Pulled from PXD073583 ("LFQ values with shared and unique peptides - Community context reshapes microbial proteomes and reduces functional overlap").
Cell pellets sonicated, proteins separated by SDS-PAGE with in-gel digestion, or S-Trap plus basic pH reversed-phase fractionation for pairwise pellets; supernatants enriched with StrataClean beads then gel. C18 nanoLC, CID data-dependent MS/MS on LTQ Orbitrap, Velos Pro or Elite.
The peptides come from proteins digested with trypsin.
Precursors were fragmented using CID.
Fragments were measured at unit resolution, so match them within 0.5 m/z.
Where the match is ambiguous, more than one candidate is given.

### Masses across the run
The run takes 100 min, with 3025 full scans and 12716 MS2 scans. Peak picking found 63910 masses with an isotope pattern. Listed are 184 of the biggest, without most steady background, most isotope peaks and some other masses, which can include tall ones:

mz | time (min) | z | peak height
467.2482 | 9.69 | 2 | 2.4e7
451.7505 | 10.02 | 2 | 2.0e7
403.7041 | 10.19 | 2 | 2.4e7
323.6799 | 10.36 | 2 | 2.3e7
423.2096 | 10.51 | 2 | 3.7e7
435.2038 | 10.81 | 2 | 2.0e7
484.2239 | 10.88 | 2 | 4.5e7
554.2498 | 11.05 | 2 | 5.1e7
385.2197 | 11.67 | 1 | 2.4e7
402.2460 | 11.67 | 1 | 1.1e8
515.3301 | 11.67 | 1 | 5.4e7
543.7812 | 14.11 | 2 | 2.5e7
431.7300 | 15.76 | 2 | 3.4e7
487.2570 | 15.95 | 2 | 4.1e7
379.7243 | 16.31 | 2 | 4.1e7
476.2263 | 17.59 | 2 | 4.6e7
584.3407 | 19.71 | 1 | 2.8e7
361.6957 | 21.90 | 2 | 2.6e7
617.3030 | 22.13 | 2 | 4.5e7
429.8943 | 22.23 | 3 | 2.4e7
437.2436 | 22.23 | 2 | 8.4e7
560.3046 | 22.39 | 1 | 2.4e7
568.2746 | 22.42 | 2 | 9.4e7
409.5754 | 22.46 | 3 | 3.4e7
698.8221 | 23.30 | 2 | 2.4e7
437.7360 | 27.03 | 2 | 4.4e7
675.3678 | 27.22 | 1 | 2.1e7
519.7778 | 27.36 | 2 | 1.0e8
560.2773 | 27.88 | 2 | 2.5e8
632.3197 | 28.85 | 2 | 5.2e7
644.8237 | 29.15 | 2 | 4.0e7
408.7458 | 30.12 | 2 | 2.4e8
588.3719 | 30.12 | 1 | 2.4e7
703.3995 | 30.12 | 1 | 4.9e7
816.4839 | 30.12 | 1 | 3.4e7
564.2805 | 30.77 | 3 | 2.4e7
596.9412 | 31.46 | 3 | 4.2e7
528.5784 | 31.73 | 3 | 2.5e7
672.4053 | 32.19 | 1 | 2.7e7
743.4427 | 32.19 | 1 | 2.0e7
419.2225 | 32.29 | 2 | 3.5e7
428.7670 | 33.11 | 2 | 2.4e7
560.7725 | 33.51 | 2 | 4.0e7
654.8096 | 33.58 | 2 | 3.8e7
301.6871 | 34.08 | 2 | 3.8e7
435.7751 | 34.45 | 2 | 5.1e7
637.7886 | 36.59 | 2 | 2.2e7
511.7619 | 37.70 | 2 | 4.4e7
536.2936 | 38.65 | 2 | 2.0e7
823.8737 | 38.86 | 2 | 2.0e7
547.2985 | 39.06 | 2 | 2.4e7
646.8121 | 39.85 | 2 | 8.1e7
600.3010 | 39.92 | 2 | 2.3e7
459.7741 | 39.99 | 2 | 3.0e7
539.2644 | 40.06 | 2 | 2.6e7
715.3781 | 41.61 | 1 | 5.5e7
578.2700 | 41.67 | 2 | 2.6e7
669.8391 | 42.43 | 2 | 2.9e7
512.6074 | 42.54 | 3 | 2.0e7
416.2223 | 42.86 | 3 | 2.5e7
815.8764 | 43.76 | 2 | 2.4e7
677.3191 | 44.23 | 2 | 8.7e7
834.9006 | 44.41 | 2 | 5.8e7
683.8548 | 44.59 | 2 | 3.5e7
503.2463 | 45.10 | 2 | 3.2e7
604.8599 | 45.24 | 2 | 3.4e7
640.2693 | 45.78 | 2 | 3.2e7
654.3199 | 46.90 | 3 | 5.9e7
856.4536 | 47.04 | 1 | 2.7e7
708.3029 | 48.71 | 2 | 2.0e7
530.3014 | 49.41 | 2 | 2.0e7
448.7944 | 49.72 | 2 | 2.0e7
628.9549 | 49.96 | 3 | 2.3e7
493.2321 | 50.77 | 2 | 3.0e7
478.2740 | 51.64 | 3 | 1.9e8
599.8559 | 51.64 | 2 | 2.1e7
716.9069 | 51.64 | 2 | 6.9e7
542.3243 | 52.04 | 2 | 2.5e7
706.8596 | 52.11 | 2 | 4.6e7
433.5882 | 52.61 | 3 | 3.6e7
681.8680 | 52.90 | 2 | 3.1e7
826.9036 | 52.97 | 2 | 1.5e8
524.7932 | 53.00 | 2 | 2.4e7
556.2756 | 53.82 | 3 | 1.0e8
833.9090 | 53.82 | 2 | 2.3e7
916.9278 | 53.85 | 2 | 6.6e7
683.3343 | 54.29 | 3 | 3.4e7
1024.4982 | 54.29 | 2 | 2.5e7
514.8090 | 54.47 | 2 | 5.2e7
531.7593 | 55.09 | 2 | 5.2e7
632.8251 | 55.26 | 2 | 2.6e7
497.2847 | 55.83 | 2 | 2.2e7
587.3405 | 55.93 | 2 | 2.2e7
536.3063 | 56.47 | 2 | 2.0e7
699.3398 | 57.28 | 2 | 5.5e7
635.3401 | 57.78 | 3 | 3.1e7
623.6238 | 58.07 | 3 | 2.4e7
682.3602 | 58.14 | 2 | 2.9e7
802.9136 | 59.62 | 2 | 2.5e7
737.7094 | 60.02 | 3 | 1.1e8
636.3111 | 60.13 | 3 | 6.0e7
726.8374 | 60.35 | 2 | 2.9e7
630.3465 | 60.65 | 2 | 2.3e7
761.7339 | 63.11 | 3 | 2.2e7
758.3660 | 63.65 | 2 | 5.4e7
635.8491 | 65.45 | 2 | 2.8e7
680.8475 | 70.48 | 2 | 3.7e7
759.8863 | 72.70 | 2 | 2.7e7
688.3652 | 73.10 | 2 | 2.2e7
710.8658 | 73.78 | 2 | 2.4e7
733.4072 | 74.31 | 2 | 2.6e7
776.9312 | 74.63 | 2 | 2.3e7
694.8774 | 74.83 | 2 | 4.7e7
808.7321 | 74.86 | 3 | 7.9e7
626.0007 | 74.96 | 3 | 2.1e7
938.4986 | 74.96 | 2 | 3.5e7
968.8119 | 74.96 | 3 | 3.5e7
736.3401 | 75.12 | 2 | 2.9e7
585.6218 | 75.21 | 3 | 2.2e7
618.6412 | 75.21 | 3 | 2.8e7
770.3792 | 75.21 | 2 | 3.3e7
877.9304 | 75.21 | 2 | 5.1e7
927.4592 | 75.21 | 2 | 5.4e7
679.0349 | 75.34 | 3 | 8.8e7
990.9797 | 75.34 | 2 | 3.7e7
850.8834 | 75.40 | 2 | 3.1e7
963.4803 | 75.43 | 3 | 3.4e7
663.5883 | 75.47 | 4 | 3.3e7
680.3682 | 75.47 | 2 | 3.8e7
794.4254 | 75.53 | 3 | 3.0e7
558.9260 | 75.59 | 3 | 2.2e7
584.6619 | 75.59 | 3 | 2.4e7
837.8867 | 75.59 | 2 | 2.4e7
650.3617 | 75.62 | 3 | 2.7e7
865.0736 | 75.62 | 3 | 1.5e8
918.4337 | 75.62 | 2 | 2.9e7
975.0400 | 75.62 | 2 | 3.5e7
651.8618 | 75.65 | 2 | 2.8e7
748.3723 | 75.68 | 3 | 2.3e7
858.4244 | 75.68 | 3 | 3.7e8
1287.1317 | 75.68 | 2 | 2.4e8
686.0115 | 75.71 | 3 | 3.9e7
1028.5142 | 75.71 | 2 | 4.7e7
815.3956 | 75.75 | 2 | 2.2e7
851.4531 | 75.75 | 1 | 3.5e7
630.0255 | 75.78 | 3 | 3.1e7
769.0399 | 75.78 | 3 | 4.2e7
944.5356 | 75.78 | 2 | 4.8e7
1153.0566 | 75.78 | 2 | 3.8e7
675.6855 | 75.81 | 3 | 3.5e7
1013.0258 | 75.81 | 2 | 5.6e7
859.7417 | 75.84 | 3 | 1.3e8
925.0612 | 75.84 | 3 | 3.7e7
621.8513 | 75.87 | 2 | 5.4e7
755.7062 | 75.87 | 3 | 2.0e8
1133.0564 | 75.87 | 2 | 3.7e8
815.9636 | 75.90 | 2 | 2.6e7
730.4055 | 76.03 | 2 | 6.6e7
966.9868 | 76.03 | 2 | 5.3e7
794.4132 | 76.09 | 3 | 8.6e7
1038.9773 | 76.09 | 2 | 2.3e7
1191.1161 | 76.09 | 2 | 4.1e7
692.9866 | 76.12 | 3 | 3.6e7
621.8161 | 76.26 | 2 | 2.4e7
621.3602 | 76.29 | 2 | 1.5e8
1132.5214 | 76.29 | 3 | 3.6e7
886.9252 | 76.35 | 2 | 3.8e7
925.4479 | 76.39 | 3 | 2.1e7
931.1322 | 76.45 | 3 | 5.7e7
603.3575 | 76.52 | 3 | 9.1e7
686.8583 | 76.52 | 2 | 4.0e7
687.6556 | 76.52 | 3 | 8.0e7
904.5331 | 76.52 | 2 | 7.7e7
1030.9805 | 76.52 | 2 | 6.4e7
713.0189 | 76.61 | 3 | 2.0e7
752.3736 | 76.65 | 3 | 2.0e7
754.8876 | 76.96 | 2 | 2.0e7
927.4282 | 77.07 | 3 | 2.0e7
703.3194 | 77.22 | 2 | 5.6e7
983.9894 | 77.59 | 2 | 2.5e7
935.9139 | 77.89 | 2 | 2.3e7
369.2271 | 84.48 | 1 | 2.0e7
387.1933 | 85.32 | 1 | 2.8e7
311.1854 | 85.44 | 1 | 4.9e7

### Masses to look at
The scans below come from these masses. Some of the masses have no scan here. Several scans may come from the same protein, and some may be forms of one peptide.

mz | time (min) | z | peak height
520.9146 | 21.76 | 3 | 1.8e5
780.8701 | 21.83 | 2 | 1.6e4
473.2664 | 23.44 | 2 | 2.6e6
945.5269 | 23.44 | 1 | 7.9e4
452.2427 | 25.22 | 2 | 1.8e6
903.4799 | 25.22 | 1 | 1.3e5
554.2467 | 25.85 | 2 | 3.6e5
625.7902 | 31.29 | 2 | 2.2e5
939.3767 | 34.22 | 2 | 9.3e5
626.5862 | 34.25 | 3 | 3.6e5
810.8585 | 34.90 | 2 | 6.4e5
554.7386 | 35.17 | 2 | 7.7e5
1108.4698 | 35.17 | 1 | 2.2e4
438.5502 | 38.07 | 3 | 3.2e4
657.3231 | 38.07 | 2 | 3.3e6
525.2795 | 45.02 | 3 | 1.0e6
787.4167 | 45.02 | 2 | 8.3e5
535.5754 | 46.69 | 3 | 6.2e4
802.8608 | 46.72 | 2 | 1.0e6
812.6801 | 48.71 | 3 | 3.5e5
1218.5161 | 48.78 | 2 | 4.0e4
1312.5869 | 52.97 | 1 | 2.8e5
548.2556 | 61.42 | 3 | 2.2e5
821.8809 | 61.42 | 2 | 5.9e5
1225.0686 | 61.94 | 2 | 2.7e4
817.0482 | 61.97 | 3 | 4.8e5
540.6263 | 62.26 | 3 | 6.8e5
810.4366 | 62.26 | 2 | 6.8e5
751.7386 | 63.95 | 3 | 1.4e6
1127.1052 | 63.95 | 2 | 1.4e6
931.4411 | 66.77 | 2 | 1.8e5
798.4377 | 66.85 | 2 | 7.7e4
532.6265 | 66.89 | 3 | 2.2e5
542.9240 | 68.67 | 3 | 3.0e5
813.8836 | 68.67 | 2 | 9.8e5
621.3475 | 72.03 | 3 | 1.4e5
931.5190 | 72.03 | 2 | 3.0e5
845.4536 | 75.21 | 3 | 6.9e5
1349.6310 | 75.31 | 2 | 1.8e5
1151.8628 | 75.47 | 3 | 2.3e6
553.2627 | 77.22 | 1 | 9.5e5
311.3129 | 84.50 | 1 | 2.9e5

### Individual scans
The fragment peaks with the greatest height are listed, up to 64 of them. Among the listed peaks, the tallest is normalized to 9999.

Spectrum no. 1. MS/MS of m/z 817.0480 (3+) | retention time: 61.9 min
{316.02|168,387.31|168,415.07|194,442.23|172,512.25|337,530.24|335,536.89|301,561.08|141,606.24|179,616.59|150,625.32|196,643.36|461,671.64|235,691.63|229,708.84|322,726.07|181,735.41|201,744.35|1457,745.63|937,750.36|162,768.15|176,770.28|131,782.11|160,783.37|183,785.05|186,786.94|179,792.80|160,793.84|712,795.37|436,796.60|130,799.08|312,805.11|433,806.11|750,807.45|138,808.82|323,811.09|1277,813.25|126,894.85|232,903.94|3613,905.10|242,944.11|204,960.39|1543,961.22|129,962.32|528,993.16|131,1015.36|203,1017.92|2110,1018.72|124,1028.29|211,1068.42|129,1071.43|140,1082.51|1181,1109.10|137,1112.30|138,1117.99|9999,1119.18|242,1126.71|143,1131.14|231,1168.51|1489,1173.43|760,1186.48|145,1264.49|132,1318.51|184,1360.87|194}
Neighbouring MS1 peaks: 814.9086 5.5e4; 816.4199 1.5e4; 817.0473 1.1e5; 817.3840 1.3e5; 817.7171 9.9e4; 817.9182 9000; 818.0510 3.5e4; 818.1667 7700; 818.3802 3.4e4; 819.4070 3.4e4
Ranking:
* ITAEDIYGVATEDSYSKEDASGK (0.99)
Fragment matches: 512.25 is b5-H2O | 530.24 is b5 | 643.36 is b6 | 708.84 is y13 2+ | 735.41 is y14-H2O 2+ | 744.35 is y14 2+ | 745.63 is y21 3+ | 793.84 is y15 2+ | 811.09 is precursor-H2O 3+ | 894.85 is y17-H2O 2+ | 903.94 is y17 2+ | 960.39 is y18 2+ | 962.32 is b9 | 1015.36 is b10-H2O | 1017.92 is y19 2+ | 1082.51 is y20 2+ | 1117.99 is y21 2+ | 1168.51 is y22 2+

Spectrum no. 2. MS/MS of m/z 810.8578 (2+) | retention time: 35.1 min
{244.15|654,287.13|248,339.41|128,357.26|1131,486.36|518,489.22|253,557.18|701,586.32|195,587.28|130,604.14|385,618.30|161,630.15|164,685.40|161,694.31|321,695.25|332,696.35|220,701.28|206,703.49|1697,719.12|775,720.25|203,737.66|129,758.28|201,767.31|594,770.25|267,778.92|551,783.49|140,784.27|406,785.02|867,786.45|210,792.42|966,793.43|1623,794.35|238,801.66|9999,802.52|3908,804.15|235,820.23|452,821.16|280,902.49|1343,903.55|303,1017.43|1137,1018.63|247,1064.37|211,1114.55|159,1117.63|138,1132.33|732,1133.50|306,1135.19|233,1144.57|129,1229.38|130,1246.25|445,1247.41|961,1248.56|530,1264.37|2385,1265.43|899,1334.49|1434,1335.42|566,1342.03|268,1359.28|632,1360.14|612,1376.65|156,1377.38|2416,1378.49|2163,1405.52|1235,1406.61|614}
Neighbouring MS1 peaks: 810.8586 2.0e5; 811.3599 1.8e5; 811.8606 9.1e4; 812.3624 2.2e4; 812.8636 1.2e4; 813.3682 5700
Ranking:
* SQASDDDTPM[+15.9949]AELPK (0.99)
Fragment matches: 244.15 is y2 | 287.13 is b3 | 357.26 is y3 | 486.36 is y4 | 489.22 is b5 | 557.18 is y5 | 604.14 is b6 | 701.28 is b7-H2O | 703.49 is y13 2+ | 719.12 is b7 | 720.25 is b7 isotope | 767.31 is y14 2+ | 784.27 is y7-NH3 | 801.66 is precursor-H2O 2+ | 820.23 is b8 | 821.16 is b8 isotope | 902.49 is y8 | 903.55 is y8 isotope | 1017.43 is y9 | 1064.37 is b10 | 1132.33 is y10 | 1133.50 is y10 isotope | 1135.19 is b11 | 1246.25 is b12-H2O | 1247.41 is y11 | 1248.56 is y11 isotope | 1264.37 is b12 | 1265.43 is b12 isotope | 1334.49 is y12 | 1335.42 is y12 isotope | 1377.38 is b13 | 1378.49 is b13 isotope | 1405.52 is y13 | 1406.61 is y13 isotope

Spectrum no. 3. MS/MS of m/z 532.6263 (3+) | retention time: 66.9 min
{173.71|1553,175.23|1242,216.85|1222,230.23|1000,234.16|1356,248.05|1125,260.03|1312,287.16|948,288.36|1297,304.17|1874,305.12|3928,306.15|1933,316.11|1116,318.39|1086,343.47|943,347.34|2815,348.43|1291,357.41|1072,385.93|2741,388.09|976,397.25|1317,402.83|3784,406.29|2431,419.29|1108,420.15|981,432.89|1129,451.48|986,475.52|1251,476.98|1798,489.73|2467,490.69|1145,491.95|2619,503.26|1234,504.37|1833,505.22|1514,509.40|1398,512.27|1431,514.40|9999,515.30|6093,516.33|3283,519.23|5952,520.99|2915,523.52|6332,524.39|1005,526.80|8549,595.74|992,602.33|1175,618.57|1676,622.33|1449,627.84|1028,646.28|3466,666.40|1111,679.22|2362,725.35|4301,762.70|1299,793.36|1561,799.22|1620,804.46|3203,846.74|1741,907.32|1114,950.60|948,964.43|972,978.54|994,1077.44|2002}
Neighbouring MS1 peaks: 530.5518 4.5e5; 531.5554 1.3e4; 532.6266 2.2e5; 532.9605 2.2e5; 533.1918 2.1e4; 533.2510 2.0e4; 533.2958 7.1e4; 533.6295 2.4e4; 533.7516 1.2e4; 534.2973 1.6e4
Ranking:
* HLLEEGIDAVITGTK (0.99)
Fragment matches: 248.05 is y2 | 287.16 is y3-H2O | 305.12 is y3 | 402.83 is y8 2+ | 406.29 is y4 | 489.73 is b9 2+ | 519.23 is y5 | 526.80 is precursor-H2O 3+ | 595.74 is b11 2+ | 622.33 is b5 | 646.28 is b12 2+ | 679.22 is b6 | 725.35 is b14 2+ | 804.46 is y8 | 907.32 is b8 | 978.54 is b9 | 1077.44 is b10

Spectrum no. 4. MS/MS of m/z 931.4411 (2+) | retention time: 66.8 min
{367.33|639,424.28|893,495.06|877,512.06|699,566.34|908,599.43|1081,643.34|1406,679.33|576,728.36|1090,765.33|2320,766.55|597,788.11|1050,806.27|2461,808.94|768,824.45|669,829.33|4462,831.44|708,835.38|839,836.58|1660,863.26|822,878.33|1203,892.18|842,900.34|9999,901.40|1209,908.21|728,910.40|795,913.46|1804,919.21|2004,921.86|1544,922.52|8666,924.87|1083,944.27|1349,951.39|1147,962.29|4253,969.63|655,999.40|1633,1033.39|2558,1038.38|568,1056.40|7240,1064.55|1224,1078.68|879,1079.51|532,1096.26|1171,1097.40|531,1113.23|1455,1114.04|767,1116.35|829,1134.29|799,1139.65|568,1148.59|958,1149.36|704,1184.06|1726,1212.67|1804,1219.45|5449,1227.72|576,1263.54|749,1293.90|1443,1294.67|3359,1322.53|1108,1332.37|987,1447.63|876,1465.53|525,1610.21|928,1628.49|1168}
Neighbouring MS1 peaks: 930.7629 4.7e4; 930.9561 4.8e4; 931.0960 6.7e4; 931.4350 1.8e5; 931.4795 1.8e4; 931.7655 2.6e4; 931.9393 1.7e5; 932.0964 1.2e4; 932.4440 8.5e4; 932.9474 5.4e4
Relative to scan 1, this peptide measures about 587.25 Da lighter. Shared peaks include that scan's b6 and b9. Moved by the same mass, divided by the ion's charge: scan 1's y21 2+ to 824.45 (y15 2+ here).
Ranking:
* ITAEDIYGVATEDSYSK (0.99)
Fragment matches: 512.06 is b5-H2O | 643.34 is b6 | 728.36 is y6 | 806.27 is b7 | 824.45 is y15 2+ | 829.33 is y7 | 835.38 is a8 | 863.26 is b8 | 900.34 is y8 | 901.40 is y8 isotope | 922.52 is precursor-H2O 2+ | 962.29 is b9 | 999.40 is y9 | 1033.39 is b10 | 1038.38 is y10-H2O | 1056.40 is y10 | 1219.45 is y11 | 1263.54 is b12 | 1447.63 is y13 | 1465.53 is b14

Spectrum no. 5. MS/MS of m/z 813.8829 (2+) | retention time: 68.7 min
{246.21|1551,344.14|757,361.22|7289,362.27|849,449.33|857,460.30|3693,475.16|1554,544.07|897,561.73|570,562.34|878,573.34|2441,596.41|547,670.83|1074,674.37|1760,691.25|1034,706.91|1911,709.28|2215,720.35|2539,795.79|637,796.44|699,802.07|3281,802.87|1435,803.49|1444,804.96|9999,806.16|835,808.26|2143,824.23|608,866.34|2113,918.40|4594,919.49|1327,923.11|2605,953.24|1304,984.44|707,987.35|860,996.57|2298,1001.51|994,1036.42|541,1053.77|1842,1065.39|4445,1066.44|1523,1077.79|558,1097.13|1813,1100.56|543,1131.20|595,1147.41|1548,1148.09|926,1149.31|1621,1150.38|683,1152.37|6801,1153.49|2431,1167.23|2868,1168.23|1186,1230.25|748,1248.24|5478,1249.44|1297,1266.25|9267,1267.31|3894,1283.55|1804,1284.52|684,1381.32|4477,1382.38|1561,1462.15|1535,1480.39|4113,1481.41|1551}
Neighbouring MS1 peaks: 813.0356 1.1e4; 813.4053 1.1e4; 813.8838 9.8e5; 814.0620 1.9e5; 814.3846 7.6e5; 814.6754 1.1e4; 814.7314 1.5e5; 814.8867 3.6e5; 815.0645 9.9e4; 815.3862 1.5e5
Ranking:
* VDEMSFDETLVDVK (0.99)
Fragment matches: 246.21 is y2 | 361.22 is y3 | 362.27 is y3 isotope | 460.30 is y4 | 475.16 is b4 | 544.07 is b5-H2O | 562.34 is b5 | 573.34 is y5 | 674.37 is y6 | 691.25 is b6-H2O | 706.91 is y12 2+ | 709.28 is b6 | 803.49 is y7 | 804.96 is precursor-H2O 2+ | 824.23 is b7 | 918.40 is y8 | 919.49 is y8 isotope | 953.24 is b8 | 1036.42 is b9-H2O | 1065.39 is y9 | 1066.44 is y9 isotope | 1149.31 is b10-H2O | 1150.38 is b10-H2O isotope | 1152.37 is y10 | 1153.49 is y10 isotope | 1167.23 is b10 | 1168.23 is b10 isotope | 1266.25 is b11 | 1267.31 is b11 isotope | 1283.55 is y11 | 1284.52 is y11 isotope | 1381.32 is b12 | 1382.38 is b12 isotope | 1480.39 is b13 | 1481.41 is b13 isotope

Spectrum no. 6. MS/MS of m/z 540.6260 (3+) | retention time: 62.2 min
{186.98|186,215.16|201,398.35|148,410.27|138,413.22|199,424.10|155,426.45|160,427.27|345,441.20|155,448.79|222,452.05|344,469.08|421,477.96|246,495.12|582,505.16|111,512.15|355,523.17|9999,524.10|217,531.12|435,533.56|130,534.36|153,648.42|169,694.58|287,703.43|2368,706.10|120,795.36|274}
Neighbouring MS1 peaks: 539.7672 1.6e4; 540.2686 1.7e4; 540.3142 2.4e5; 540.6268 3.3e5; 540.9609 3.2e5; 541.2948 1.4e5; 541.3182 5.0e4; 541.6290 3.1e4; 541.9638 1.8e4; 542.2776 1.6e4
Ranking:
* TIPVVTITFDNNSAK (0.90)
Fragment matches: 215.16 is b2 | 448.79 is y8 2+ | 477.96 is b9-H2O 2+ | 694.58 is y13-H2O 2+ | 703.43 is y13 2+ | 795.36 is y7

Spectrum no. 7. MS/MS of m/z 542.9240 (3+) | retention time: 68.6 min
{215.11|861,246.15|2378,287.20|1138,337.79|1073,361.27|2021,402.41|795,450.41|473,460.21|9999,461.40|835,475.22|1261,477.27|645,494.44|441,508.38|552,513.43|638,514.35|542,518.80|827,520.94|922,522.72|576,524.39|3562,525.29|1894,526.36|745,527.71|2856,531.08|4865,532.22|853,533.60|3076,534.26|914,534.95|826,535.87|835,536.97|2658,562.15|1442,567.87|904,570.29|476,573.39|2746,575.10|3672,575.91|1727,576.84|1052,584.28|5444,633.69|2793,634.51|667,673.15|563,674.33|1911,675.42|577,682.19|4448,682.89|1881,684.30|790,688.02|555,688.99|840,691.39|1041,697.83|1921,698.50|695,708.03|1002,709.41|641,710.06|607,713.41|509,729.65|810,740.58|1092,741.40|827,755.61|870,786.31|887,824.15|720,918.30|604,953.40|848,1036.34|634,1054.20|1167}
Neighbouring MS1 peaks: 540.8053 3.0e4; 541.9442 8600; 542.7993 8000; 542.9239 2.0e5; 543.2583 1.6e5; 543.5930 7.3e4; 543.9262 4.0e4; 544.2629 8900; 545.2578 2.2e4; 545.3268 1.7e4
Same neutral mass as scan 5, at another charge and at about the same time. Shared peaks include that scan's b7, b8, y2, y3, y4, y5, y6 and y8.
Ranking:
* VDEMSFDETLVDVK (0.99)
Fragment matches: 215.11 is b2 | 246.15 is y2 | 287.20 is y5 2+ | 337.79 is y6 2+ | 361.27 is y3 | 402.41 is y7 2+ | 460.21 is y4 | 461.40 is y4 isotope | 475.22 is b4 | 477.27 is b8 2+ | 518.80 is b9-H2O 2+ | 524.39 is y9-H2O 2+ | 527.71 is b9 2+ | 533.60 is y9 2+ | 536.97 is precursor-H2O 3+ | 562.15 is b5 | 567.87 is y10-H2O 2+ | 573.39 is y5 | 575.10 is b10-H2O 2+ | 584.28 is b10 2+ | 674.33 is y6 | 675.42 is y6 isotope | 682.19 is b12-H2O 2+ | 691.39 is b12 2+ | 709.41 is b6 | 824.15 is b7 | 918.30 is y8 | 953.40 is b8 | 1036.34 is b9-H2O | 1054.20 is b9

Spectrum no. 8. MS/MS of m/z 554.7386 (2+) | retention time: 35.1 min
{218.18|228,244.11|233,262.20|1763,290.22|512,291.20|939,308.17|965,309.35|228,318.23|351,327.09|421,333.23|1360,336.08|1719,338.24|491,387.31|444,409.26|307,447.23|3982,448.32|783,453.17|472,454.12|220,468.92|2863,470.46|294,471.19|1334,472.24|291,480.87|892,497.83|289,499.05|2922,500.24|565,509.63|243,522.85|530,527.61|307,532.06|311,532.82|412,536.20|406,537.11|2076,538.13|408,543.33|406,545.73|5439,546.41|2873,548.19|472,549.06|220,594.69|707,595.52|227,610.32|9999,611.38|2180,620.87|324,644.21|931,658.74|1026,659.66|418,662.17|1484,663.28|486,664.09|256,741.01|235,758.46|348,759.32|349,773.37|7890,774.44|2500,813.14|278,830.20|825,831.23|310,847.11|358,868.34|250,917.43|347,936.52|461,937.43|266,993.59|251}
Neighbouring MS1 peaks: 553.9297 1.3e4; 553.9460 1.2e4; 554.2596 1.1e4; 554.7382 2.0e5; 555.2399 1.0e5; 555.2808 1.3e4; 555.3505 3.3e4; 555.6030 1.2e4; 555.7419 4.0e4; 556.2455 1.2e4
Ranking:
* N[+0.9840]GYYYNASR (0.98)
Fragment matches: 244.11 is y2-H2O | 262.20 is y2 | 308.17 is a3 | 318.23 is b3-H2O | 333.23 is y3 | 336.08 is b3 | 447.23 is y4 | 448.32 is y4 isotope | 468.92 is y7 2+ | 471.19 is a4 | 499.05 is b4 | 500.24 is b4 isotope | 545.73 is precursor-H2O 2+ | 610.32 is y5 | 611.38 is y5 isotope | 644.21 is b5-H2O | 662.17 is b5 | 663.28 is b5 isotope | 759.32 is b6-NH3 | 773.37 is y6 | 774.44 is y6 isotope | 830.20 is b7-NH3 | 831.23 is b7-NH3 isotope | 936.52 is y7 | 937.43 is y7 isotope | 993.59 is y8

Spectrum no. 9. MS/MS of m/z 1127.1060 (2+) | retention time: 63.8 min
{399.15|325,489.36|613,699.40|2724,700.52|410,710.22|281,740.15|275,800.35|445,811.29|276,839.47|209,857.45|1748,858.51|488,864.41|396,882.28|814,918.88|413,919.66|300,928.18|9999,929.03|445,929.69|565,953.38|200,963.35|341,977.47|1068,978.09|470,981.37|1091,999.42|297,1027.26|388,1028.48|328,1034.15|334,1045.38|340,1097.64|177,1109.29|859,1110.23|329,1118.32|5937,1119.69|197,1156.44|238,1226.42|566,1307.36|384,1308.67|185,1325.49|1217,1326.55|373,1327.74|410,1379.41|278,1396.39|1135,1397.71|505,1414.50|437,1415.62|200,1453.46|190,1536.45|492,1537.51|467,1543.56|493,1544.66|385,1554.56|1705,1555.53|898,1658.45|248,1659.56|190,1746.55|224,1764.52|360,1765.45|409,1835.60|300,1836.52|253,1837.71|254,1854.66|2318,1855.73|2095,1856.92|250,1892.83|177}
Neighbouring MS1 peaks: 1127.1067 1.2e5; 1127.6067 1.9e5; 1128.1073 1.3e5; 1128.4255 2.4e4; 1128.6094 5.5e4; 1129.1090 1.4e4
Ranking:
* VSLVPVDESGNEVAGTPIAGTIK (0.99)
Fragment matches: 399.15 is b4 | 489.36 is y5 | 699.40 is y7 | 700.52 is y7 isotope | 710.22 is b7 | 800.35 is y8 | 811.29 is a8 | 857.45 is y9 | 858.51 is y9 isotope | 928.18 is y10 or y19 2+ | 977.47 is y20 2+ | 1027.26 is y11 | 1034.15 is y21 2+ | 1118.32 is precursor-H2O 2+ | 1156.44 is y12 | 1226.42 is b12 | 1307.36 is b13-H2O | 1325.49 is b13 | 1326.55 is b13 isotope | 1327.74 is y14 | 1379.41 is b14-NH3 | 1396.39 is b14 | 1397.71 is y15-NH3 | 1414.50 is y15 | 1415.62 is y15 isotope | 1453.46 is b15 | 1536.45 is b16-H2O | 1543.56 is y16 | 1544.66 is y16 isotope | 1554.56 is b16 | 1555.53 is b16 isotope | 1835.60 is b19 | 1836.52 is b19 isotope | 1854.66 is y19 | 1855.73 is y19 isotope | 1892.83 is b20

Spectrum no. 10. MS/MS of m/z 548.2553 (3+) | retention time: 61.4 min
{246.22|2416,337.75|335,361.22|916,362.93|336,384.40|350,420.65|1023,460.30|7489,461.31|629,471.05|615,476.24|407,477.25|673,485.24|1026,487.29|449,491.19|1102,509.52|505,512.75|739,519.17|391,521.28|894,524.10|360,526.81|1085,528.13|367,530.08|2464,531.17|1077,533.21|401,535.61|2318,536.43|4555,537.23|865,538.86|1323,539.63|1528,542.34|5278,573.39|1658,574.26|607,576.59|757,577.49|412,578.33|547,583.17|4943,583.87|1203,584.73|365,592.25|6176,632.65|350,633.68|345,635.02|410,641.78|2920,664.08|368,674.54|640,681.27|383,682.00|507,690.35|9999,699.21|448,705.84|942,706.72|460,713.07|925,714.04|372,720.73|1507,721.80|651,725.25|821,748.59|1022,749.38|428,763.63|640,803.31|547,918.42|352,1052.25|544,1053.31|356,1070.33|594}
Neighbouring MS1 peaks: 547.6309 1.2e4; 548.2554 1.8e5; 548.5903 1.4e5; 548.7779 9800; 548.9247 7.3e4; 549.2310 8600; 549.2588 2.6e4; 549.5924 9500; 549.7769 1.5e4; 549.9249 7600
Relative to scan 5, the neutral mass is about 15.99 Da heavier. Recurring here: scan 5's y2, y3, y4, y5, y6 and y8. Moved by the same mass: that scan's b4 to 491.19, b5 to 578.33, b6 to 725.25.
Ranking:
* VDEM[+15.9949]SFDETLVDVK (0.99)
Fragment matches: 246.22 is y2 | 337.75 is y6 2+ | 361.22 is y3 | 420.65 is b7 2+ | 460.30 is y4 | 461.31 is y4 isotope | 476.24 is b8-H2O 2+ | 485.24 is b8 2+ | 491.19 is b4 | 526.81 is b9-H2O 2+ | 533.21 is y9 2+ | 535.61 is b9 2+ | 542.34 is precursor-H2O 3+ | 573.39 is y5 | 574.26 is y5 isotope | 578.33 is b5 | 583.17 is b10-H2O 2+ | 592.25 is b10 2+ | 674.54 is y6 | 690.35 is b12-H2O 2+ | 705.84 is y12-H2O 2+ | 725.25 is b6 | 918.42 is y8 | 1070.33 is b9

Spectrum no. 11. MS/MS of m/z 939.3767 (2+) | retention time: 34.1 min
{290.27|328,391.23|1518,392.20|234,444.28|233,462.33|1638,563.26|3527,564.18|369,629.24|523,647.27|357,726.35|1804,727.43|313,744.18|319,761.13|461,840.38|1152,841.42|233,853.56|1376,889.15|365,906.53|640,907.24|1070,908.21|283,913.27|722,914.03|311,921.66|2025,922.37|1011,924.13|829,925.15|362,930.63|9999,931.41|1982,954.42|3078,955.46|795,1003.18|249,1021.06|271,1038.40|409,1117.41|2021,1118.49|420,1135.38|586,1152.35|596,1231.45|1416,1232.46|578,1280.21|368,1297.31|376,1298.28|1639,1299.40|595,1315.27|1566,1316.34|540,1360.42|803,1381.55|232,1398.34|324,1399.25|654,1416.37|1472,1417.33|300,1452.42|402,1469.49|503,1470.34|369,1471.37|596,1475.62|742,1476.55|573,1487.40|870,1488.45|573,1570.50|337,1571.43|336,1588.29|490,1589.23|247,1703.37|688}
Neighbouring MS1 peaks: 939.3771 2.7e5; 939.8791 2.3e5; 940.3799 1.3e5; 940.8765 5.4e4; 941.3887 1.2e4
Ranking:
* GDTEDENYNNYTATDR (0.99)
Fragment matches: 290.27 is y2 | 391.23 is y3 | 392.20 is y3 isotope | 444.28 is y4-H2O | 462.33 is y4 | 563.26 is y5 | 564.18 is y5 isotope | 629.24 is b6-H2O | 647.27 is b6 | 726.35 is y6 | 727.43 is y6 isotope | 744.18 is b7-NH3 | 761.13 is b7 | 840.38 is y7 | 841.42 is y7 isotope | 853.56 is y14 2+ | 907.24 is b8-NH3 | 908.21 is b8-NH3 isotope | 924.13 is b8 | 925.15 is b8 isotope | 930.63 is precursor-H2O 2+ | 954.42 is y8 | 955.46 is y8 isotope | 1038.40 is b9 | 1117.41 is y9 | 1118.49 is y9 isotope | 1135.38 is b10-NH3 | 1152.35 is b10 | 1231.45 is y10 | 1232.46 is y10 isotope | 1297.31 is b11-H2O | 1298.28 is b11-NH3 | 1299.40 is b11-NH3 isotope | 1315.27 is b11 | 1316.34 is b11 isotope | 1360.42 is y11 | 1398.34 is b12-H2O | 1416.37 is b12 | 1417.33 is b12 isotope | 1469.49 is b13-H2O | 1475.62 is y12 | 1476.55 is y12 isotope | 1487.40 is b13 | 1488.45 is b13 isotope | 1570.50 is b14-H2O | 1703.37 is b15

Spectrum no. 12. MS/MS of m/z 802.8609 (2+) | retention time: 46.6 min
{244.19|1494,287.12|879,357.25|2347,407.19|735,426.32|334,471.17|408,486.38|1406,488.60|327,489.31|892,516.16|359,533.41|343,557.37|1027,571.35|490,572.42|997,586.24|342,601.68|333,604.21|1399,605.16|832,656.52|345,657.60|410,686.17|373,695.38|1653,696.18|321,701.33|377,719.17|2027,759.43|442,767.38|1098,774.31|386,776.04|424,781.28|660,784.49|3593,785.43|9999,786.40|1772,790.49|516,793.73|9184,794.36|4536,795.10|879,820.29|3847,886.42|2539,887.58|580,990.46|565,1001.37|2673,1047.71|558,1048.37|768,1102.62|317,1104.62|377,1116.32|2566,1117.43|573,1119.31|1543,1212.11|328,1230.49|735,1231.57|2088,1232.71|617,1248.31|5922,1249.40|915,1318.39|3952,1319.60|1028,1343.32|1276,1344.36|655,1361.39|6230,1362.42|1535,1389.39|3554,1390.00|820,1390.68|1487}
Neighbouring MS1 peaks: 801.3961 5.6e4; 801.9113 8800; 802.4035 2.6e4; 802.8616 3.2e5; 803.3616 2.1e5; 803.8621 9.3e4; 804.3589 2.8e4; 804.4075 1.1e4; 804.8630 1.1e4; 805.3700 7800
Relative to scan 2, this peptide measures about 15.99 Da lighter. Shared peaks include scan 2's b5, b6, b7, b8, y2, y3, y4 and y5. Moved by the same mass: scan 2's b10 to 1048.37, b11 to 1119.31, b12 to 1248.31, b13 to 1361.39, y8 to 886.42.
Ranking:
* SQASDDDTPMAELPK (0.99)
Fragment matches: 244.19 is y2 | 287.12 is b3 | 357.25 is y3 | 471.17 is b5-H2O | 486.38 is y4 | 489.31 is b5 | 557.37 is y5 | 586.24 is b6-H2O | 604.21 is b6 | 695.38 is y13 2+ | 701.33 is b7-H2O | 719.17 is b7 | 759.43 is y14 2+ | 767.38 is y7-H2O | 785.43 is y7 | 786.40 is y7 isotope | 793.73 is precursor-H2O 2+ | 820.29 is b8 | 886.42 is y8 | 887.58 is y8 isotope | 1001.37 is y9 | 1048.37 is b10 | 1116.32 is y10 | 1117.43 is y10 isotope | 1119.31 is b11 | 1230.49 is b12-H2O | 1231.57 is y11 | 1232.71 is y11 isotope | 1248.31 is b12 | 1249.40 is b12 isotope | 1318.39 is y12 | 1343.32 is b13-H2O | 1361.39 is b13 | 1362.42 is b13 isotope | 1389.39 is y13

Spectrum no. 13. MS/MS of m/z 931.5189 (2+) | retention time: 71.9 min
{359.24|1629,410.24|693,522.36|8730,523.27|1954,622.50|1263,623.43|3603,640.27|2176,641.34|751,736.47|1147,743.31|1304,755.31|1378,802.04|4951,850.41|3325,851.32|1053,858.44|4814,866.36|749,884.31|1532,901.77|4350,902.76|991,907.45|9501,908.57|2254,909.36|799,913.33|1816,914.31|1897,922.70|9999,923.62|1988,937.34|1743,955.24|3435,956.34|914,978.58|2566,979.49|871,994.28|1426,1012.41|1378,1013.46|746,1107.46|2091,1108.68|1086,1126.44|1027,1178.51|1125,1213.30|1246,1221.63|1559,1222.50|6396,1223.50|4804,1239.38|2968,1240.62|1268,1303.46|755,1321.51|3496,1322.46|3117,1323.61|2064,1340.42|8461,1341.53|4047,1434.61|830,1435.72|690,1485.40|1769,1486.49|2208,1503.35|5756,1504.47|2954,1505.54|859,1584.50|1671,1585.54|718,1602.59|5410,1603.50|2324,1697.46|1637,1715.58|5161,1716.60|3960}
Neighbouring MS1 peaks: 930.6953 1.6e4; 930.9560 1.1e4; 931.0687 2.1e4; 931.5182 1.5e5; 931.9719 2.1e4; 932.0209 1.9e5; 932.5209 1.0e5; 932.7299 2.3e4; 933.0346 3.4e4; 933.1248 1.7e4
Ranking:
* IGSVALVDEAGNLTYVIK (0.99)
Fragment matches: 359.24 is y3 | 410.24 is b5-H2O | 522.36 is y4 | 623.43 is y5 | 640.27 is b7 | 641.34 is b7 isotope | 736.47 is y6 | 755.31 is b8 | 850.41 is y7 | 851.32 is y7 isotope | 866.36 is b9-H2O | 884.31 is b9 | 907.45 is y8 | 908.57 is y8 isotope | 922.70 is precursor-H2O 2+ | 937.34 is b10-H2O | 955.24 is b10 | 956.34 is b10 isotope | 978.58 is y9 | 979.49 is y9 isotope | 994.28 is b11-H2O | 1012.41 is b11 | 1013.46 is b11 isotope | 1107.46 is y10 | 1126.44 is b12 | 1222.50 is y11 | 1223.50 is y11 isotope | 1239.38 is b13 | 1303.46 is y12-H2O | 1321.51 is y12 | 1322.46 is y12 isotope | 1340.42 is b14 | 1341.53 is b14 isotope | 1434.61 is y13 | 1435.72 is y13 isotope | 1486.49 is b15-NH3 | 1503.35 is b15 | 1504.47 is b15 isotope | 1584.50 is b16-H2O | 1602.59 is b16 | 1603.50 is b16 isotope | 1715.58 is b17 | 1716.60 is b17 isotope

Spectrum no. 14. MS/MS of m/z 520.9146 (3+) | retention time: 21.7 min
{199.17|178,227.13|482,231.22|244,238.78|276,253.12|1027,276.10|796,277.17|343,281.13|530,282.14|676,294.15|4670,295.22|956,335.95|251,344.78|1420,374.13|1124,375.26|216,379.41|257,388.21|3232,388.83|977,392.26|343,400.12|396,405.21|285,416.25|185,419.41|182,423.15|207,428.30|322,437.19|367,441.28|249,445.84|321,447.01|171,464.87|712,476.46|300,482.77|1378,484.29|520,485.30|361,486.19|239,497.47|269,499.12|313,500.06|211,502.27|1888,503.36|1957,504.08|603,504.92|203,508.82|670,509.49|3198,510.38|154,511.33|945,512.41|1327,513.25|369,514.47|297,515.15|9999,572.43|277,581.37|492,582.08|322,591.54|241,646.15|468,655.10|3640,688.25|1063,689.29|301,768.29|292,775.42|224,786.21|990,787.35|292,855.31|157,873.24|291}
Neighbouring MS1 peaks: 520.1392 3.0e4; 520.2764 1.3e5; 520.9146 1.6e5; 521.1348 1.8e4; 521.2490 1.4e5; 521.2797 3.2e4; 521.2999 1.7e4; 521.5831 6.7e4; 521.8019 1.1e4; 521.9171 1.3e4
Ranking:
* DHFIGTDSPDNSKK (0.99)
Fragment matches: 253.12 is b2 | 344.78 is y6 2+ | 388.21 is y7 2+ | 400.12 is b3 | 445.84 is y8 2+ | 482.77 is y13 3+ | 515.15 is precursor-H2O 3+ | 581.37 is y11 2+ | 655.10 is y12 2+ | 688.25 is y6 | 689.29 is y6 isotope | 775.42 is y7 | 786.21 is b7 | 787.35 is b7 isotope | 873.24 is b8

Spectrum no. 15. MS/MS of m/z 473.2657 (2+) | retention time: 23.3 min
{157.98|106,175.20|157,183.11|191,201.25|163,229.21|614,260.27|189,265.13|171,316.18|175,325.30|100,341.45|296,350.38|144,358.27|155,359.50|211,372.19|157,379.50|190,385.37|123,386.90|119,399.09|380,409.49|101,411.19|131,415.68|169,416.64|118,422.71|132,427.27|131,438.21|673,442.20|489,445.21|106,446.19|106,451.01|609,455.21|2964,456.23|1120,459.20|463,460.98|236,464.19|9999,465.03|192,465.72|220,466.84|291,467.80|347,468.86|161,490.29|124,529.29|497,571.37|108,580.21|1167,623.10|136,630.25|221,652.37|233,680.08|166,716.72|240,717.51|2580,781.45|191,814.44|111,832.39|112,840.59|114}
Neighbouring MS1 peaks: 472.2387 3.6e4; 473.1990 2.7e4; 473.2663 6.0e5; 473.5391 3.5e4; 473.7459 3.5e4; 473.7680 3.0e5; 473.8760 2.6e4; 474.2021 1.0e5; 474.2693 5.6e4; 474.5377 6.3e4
Ranking:
* IDSTSPVVK (0.98)
Fragment matches: 359.50 is y7 2+ | 399.09 is b4-H2O | 442.20 is y4 | 464.19 is precursor-H2O 2+ | 529.29 is y5 | 630.25 is y6 | 717.51 is y7

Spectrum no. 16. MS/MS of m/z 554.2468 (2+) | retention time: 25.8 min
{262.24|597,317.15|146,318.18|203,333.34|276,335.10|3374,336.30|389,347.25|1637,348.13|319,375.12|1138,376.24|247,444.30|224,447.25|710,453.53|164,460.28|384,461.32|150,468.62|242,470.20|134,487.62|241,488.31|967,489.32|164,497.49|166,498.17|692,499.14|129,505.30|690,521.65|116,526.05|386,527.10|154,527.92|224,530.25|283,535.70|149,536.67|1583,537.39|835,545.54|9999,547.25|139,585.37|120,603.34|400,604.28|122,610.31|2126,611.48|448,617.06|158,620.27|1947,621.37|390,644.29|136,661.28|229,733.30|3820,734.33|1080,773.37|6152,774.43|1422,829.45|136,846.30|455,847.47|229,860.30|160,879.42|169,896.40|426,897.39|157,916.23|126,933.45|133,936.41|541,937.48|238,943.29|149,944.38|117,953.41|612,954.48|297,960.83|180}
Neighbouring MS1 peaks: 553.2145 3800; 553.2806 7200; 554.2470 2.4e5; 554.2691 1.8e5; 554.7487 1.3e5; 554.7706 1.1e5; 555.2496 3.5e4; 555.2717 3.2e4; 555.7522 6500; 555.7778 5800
Compared with scan 8, the neutral mass is about 0.98 Da lighter. Shared peaks include that scan's y2, y4, y5, y6 and y7.
Ranking:
* NGYYYNASR (0.99)
Fragment matches: 262.24 is y2 | 318.18 is b3-NH3 | 335.10 is b3 | 447.25 is y4 | 488.31 is y8-H2O 2+ | 498.17 is b4 | 499.14 is b4 isotope | 545.54 is precursor-H2O 2+ | 610.31 is y5 | 611.48 is y5 isotope | 661.28 is b5 | 773.37 is y6 | 774.43 is y6 isotope | 846.30 is b7 | 847.47 is b7 isotope | 936.41 is y7 | 937.48 is y7 isotope

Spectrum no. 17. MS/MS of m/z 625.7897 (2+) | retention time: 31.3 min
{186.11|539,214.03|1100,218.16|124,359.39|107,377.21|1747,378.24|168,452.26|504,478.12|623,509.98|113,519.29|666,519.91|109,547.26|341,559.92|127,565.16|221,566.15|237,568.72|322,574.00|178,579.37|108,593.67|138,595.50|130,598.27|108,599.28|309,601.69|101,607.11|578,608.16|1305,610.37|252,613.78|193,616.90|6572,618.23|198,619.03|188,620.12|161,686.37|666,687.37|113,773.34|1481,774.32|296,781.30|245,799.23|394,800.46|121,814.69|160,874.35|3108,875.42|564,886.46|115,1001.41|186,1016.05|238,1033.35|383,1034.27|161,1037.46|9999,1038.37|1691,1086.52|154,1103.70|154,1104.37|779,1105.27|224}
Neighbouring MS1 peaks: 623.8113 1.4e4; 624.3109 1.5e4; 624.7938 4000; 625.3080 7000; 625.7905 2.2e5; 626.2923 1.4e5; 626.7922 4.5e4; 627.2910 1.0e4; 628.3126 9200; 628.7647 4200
Ranking:
* NVYTSSM[+15.9949]SFAK (0.99)
Fragment matches: 186.11 is a2 | 214.03 is b2 | 377.21 is b3 | 378.24 is b3 isotope | 452.26 is y4 | 478.12 is b4 | 519.29 is y9 2+ | 547.26 is b5-H2O | 565.16 is b5 | 568.72 is y10 2+ | 599.28 is y5 | 616.90 is precursor-H2O 2+ | 686.37 is y6 | 687.37 is y6 isotope | 773.34 is y7 | 774.32 is y7 isotope | 781.30 is b7-H2O | 799.23 is b7 | 874.35 is y8 | 875.42 is y8 isotope | 1033.35 is b9 | 1034.27 is b9 isotope | 1037.46 is y9 | 1038.37 is y9 isotope | 1104.37 is b10 | 1105.27 is b10 isotope

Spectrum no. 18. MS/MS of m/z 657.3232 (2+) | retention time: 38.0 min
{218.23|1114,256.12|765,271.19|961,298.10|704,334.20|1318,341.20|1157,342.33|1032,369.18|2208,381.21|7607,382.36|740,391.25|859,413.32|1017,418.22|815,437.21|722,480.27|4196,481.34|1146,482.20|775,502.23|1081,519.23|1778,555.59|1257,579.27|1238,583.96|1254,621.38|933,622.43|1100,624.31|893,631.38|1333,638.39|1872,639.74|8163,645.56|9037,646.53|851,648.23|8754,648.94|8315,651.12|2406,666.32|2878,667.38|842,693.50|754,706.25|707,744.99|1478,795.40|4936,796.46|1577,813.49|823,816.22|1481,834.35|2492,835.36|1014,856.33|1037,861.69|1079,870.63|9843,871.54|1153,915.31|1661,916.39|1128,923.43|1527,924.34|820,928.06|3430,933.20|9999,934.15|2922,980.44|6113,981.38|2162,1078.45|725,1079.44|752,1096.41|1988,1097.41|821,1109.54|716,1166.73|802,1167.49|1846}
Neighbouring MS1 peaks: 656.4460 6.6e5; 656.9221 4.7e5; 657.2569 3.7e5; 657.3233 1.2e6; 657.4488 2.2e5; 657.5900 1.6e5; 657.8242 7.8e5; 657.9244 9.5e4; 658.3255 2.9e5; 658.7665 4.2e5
Ranking:
* FGEGQESVVYAK (0.99)
Fragment matches: 218.23 is y2 | 334.20 is b3 | 381.21 is y3 | 382.36 is y3 isotope | 391.25 is b4 | 480.27 is y4 | 481.34 is y4 isotope | 502.23 is b5-NH3 | 519.23 is b5 | 579.27 is y5 | 583.96 is y11 2+ | 666.32 is y6 | 667.38 is y6 isotope | 795.40 is y7 | 796.46 is y7 isotope | 816.22 is b8-H2O | 834.35 is b8 | 835.36 is b8 isotope | 915.31 is b9-H2O | 923.43 is y8 | 924.34 is y8 isotope | 980.44 is y9 | 981.38 is y9 isotope | 1078.45 is b10-H2O | 1079.44 is b10-NH3 | 1096.41 is b10 | 1097.41 is b10 isotope | 1109.54 is y10 | 1167.49 is b11

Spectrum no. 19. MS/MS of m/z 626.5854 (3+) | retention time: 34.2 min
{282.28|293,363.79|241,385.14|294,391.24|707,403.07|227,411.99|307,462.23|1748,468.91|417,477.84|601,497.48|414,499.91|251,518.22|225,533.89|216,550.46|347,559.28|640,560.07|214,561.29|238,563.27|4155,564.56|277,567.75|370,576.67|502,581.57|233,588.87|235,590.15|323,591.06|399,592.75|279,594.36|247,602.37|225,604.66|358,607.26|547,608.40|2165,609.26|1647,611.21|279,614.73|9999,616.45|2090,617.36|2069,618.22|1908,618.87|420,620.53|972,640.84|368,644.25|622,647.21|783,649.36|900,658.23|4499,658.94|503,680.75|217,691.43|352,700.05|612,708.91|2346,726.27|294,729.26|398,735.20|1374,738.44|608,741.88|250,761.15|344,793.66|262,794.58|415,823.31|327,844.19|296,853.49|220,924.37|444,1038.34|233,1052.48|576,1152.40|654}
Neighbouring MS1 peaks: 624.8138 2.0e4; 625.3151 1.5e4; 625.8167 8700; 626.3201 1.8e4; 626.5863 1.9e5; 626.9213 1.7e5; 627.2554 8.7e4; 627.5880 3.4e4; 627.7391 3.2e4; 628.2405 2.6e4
The same neutral mass as scan 11, at another charge and at about the same time. Recurring here: that scan's b8, b9, b10, y3, y4, y5, y6 and y14 2+.
Ranking:
* GDTEDENYNNYTATDR (0.99)
Fragment matches: 385.14 is b4-H2O | 391.24 is y3 | 403.07 is b4 | 462.23 is y4 | 477.84 is y8 2+ | 518.22 is b5 | 559.28 is y9 2+ | 563.27 is y5 | 576.67 is b10 2+ | 616.45 is y10 2+ | 620.53 is precursor-H2O 3+ | 647.21 is b6 | 649.36 is b11-H2O 2+ | 658.23 is b11 2+ | 680.75 is y11 2+ | 708.91 is b12 2+ | 726.27 is y6 | 735.20 is b13-H2O 2+ | 738.44 is y12 2+ | 823.31 is y7-NH3 | 853.49 is y14 2+ | 924.37 is b8 | 1038.34 is b9 | 1152.40 is b10

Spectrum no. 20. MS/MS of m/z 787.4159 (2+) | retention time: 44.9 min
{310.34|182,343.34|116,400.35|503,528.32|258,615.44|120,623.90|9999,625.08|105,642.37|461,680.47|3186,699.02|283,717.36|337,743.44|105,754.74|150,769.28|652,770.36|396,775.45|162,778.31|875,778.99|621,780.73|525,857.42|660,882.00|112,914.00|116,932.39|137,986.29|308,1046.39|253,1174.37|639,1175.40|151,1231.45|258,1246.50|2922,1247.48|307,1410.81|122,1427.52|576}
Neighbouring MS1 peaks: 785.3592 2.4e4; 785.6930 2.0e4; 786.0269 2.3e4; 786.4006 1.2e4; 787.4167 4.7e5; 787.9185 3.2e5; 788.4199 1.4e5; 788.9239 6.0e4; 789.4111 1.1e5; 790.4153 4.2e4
Ranking:
* ITLPYESQNQGPVK (0.99)
Fragment matches: 400.35 is y4 | 528.32 is y5 | 623.90 is y11 2+ | 642.37 is y6 | 680.47 is y12 2+ | 717.36 is b6 | 778.31 is precursor-H2O 2+ | 857.42 is y8 | 932.39 is b8 | 986.29 is y9 | 1046.39 is b9 | 1174.37 is b10 | 1175.40 is b10 isotope | 1231.45 is b11 | 1246.50 is y11 | 1247.48 is y11 isotope | 1427.52 is b13

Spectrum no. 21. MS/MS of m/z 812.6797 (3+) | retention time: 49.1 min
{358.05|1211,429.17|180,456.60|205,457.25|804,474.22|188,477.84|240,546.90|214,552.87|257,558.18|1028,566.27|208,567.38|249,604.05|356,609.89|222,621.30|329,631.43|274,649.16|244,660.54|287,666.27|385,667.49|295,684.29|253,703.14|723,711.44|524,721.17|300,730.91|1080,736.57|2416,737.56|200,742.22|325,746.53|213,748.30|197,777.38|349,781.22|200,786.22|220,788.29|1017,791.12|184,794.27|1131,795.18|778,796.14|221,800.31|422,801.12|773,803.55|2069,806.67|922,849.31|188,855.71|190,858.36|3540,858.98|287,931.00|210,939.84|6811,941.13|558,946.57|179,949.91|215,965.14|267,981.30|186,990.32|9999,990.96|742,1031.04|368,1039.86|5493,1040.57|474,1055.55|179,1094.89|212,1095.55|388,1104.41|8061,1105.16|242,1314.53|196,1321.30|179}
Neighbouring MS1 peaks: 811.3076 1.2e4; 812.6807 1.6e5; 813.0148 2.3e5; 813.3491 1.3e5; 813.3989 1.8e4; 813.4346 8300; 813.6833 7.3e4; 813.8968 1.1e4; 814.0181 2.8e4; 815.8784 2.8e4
Ranking:
* DIEVTYDEDDDGDDKGVSGTYK (0.99)
Fragment matches: 358.05 is b3 | 457.25 is b4 | 477.84 is y9 2+ | 558.18 is b5 | 684.29 is b12 2+ | 711.44 is y7 | 721.17 is b6 | 736.57 is y14 2+ | 806.67 is precursor-H2O 3+ | 858.36 is y16 2+ | 939.84 is y17 2+ | 990.32 is y18 2+ | 1039.86 is y19 2+ | 1104.41 is y20 2+

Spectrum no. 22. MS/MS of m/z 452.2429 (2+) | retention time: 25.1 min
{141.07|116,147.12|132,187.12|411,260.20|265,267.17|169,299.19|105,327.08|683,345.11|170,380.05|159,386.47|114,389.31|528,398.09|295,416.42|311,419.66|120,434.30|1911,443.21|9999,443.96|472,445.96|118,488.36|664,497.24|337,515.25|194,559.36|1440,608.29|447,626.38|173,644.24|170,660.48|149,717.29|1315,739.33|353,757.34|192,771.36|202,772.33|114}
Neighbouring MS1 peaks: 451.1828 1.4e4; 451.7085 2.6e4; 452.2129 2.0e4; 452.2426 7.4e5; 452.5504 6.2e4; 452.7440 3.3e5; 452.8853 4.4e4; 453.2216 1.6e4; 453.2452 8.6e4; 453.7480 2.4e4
Ranking:
* ADGTAVELK (0.99)
Fragment matches: 147.12 is y1 | 187.12 is b2 | 260.20 is y2 | 327.08 is b4-H2O | 345.11 is b4 | 389.31 is y3 | 398.09 is b5-H2O | 443.21 is precursor-H2O 2+ | 488.36 is y4 | 497.24 is b6-H2O | 515.25 is b6 | 559.36 is y5 | 717.29 is y7 | 739.33 is b8-H2O | 757.34 is b8

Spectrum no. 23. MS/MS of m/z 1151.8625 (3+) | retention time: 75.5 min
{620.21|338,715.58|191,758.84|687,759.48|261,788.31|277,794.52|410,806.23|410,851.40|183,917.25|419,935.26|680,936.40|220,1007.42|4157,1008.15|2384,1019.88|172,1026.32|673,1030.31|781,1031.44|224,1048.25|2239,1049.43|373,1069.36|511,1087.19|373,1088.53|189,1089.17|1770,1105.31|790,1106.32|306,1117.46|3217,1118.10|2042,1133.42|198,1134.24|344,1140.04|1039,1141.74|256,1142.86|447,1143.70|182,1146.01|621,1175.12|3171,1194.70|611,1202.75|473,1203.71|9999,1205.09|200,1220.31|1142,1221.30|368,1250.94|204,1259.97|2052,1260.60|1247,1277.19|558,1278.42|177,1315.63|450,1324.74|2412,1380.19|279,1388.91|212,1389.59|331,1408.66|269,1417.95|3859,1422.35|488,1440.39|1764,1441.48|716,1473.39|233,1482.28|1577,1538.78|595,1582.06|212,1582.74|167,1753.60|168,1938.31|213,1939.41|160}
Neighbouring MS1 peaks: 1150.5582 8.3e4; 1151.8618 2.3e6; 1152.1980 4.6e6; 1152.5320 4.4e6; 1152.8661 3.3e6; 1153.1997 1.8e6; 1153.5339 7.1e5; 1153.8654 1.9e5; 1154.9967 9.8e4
Ranking:
* FTELEGEELGDGYPTDLASTTYFFNHDISGK (0.99)
Fragment matches: 620.21 is b5 | 758.84 is y13 2+ | 806.23 is b7 | 935.26 is b8 | 936.40 is b8 isotope | 1007.42 is y18 2+ | 1030.31 is b9-H2O | 1031.44 is b9-H2O isotope | 1048.25 is b9 | 1049.43 is b9 isotope | 1089.17 is y19 2+ | 1105.31 is b10 | 1106.32 is b10 isotope | 1117.46 is y20 2+ | 1175.12 is y21 2+ | 1203.71 is y22 2+ | 1220.31 is b11 | 1221.30 is b11 isotope | 1250.94 is y23-H2O 2+ | 1259.97 is y23 2+ or b23-H2O 2+ | 1324.74 is y24 2+ | 1388.91 is y25 2+ | 1417.95 is y26 2+ | 1422.35 is b13-H2O | 1440.39 is b13 | 1441.48 is b13 isotope | 1482.28 is y27 2+ | 1538.78 is y28 2+ | 1582.06 is b28 2+ | 1753.60 is b16

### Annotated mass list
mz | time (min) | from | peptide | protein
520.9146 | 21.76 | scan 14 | DHFIGTDSPDNSKK | Ig-like domain (Group 3) (A0A1M6C3D4)
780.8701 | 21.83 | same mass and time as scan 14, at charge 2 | DHFIGTDSPDNSKK | Ig-like domain (Group 3) (A0A1M6C3D4)
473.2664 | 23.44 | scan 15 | IDSTSPVVK | Ig-like domain (Group 3) (A0A1M6C3D4)
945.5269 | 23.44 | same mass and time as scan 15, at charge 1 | IDSTSPVVK | Ig-like domain (Group 3) (A0A1M6C3D4)
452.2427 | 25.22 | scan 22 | ADGTAVELK | Ig-like domain (Group 3) (A0A1M6C3D4)
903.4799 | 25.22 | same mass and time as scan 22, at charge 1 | ADGTAVELK | Ig-like domain (Group 3) (A0A1M6C3D4)
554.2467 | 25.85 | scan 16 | NGYYYNASR | Ig-like domain (Group 3) (A0A1M6C3D4)
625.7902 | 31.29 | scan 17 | NVYTSSM[+15.9949]SFAK | Ig-like domain (Group 3) (A0A1M6C3D4)
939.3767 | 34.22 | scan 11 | GDTEDENYNNYTATDR | Ig-like domain (Group 3) (A0A1M6C3D4)
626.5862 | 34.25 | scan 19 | GDTEDENYNNYTATDR | Ig-like domain (Group 3) (A0A1M6C3D4)
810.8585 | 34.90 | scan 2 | SQASDDDTPM[+15.9949]AELPK | Ig-like domain (Group 3) (A0A1M6C3D4)
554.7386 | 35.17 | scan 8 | N[+0.9840]GYYYNASR | Ig-like domain (Group 3) (A0A1M6C3D4)
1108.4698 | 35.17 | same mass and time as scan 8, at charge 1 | N[+0.9840]GYYYNASR | Ig-like domain (Group 3) (A0A1M6C3D4)
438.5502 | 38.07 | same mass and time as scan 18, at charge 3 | FGEGQESVVYAK | Ig-like domain (Group 3) (A0A1M6C3D4)
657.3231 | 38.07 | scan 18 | FGEGQESVVYAK | Ig-like domain (Group 3) (A0A1M6C3D4)
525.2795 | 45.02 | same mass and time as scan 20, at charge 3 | ITLPYESQNQGPVK | Ig-like domain (Group 3) (A0A1M6C3D4)
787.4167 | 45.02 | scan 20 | ITLPYESQNQGPVK | Ig-like domain (Group 3) (A0A1M6C3D4)
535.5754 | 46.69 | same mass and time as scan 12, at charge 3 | SQASDDDTPMAELPK | Ig-like domain (Group 3) (A0A1M6C3D4)
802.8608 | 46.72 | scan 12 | SQASDDDTPMAELPK | Ig-like domain (Group 3) (A0A1M6C3D4)
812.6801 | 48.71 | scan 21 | DIEVTYDEDDDGDDKGVSGTYK | Ig-like domain (Group 3) (A0A1M6C3D4)
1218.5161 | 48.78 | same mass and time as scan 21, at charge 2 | DIEVTYDEDDDGDDKGVSGTYK | Ig-like domain (Group 3) (A0A1M6C3D4)
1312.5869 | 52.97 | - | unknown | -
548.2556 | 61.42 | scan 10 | VDEM[+15.9949]SFDETLVDVK | Ig-like domain (Group 3) (A0A1M6C3D4)
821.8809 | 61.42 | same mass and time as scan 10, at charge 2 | VDEM[+15.9949]SFDETLVDVK | Ig-like domain (Group 3) (A0A1M6C3D4)
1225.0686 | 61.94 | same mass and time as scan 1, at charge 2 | ITAEDIYGVATEDSYSKEDASGK | Ig-like domain (Group 3) (A0A1M6C3D4)
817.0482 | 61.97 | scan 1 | ITAEDIYGVATEDSYSKEDASGK | Ig-like domain (Group 3) (A0A1M6C3D4)
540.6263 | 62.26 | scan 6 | TIPVVTITFDNNSAK | Ig-like domain (Group 3) (A0A1M6C3D4)
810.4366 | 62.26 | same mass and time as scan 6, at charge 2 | TIPVVTITFDNNSAK | Ig-like domain (Group 3) (A0A1M6C3D4)
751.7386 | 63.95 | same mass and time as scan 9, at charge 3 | VSLVPVDESGNEVAGTPIAGTIK | Ig-like domain (Group 3) (A0A1M6C3D4)
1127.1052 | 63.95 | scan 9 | VSLVPVDESGNEVAGTPIAGTIK | Ig-like domain (Group 3) (A0A1M6C3D4)
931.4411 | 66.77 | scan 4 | ITAEDIYGVATEDSYSK | Ig-like domain (Group 3) (A0A1M6C3D4)
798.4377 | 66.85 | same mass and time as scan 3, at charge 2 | HLLEEGIDAVITGTK | Ig-like domain (Group 3) (A0A1M6C3D4)
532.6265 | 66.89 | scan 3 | HLLEEGIDAVITGTK | Ig-like domain (Group 3) (A0A1M6C3D4)
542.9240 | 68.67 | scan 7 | VDEMSFDETLVDVK | Ig-like domain (Group 3) (A0A1M6C3D4)
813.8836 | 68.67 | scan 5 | VDEMSFDETLVDVK | Ig-like domain (Group 3) (A0A1M6C3D4)
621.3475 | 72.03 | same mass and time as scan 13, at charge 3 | IGSVALVDEAGNLTYVIK | Ig-like domain (Group 3) (A0A1M6C3D4)
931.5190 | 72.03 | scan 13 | IGSVALVDEAGNLTYVIK | Ig-like domain (Group 3) (A0A1M6C3D4)
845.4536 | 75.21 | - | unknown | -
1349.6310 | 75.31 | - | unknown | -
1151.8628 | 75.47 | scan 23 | FTELEGEELGDGYPTDLASTTYFFNHDISGK | Ig-like domain (Group 3) (A0A1M6C3D4)
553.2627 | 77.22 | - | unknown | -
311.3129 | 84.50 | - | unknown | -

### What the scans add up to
- Scans 1, 2, 3, 4, 5, 6, 7, 8, 9, 10, 11, 12, 13, 14, 15, 16, 17, 18, 19, 20, 21, 22 and 23: 18 peptides of Ig-like domain (Group 3) (SAMN02745229_03264, A0A1M6C3D4, Butyrivibrio fibrisolvens). These scans cover residues 255-277, 292-305, 358-380, 433-475, 541-588, 605-635, 751-774, 826-849, 957-985 and 996-1006 of its 1418 residues.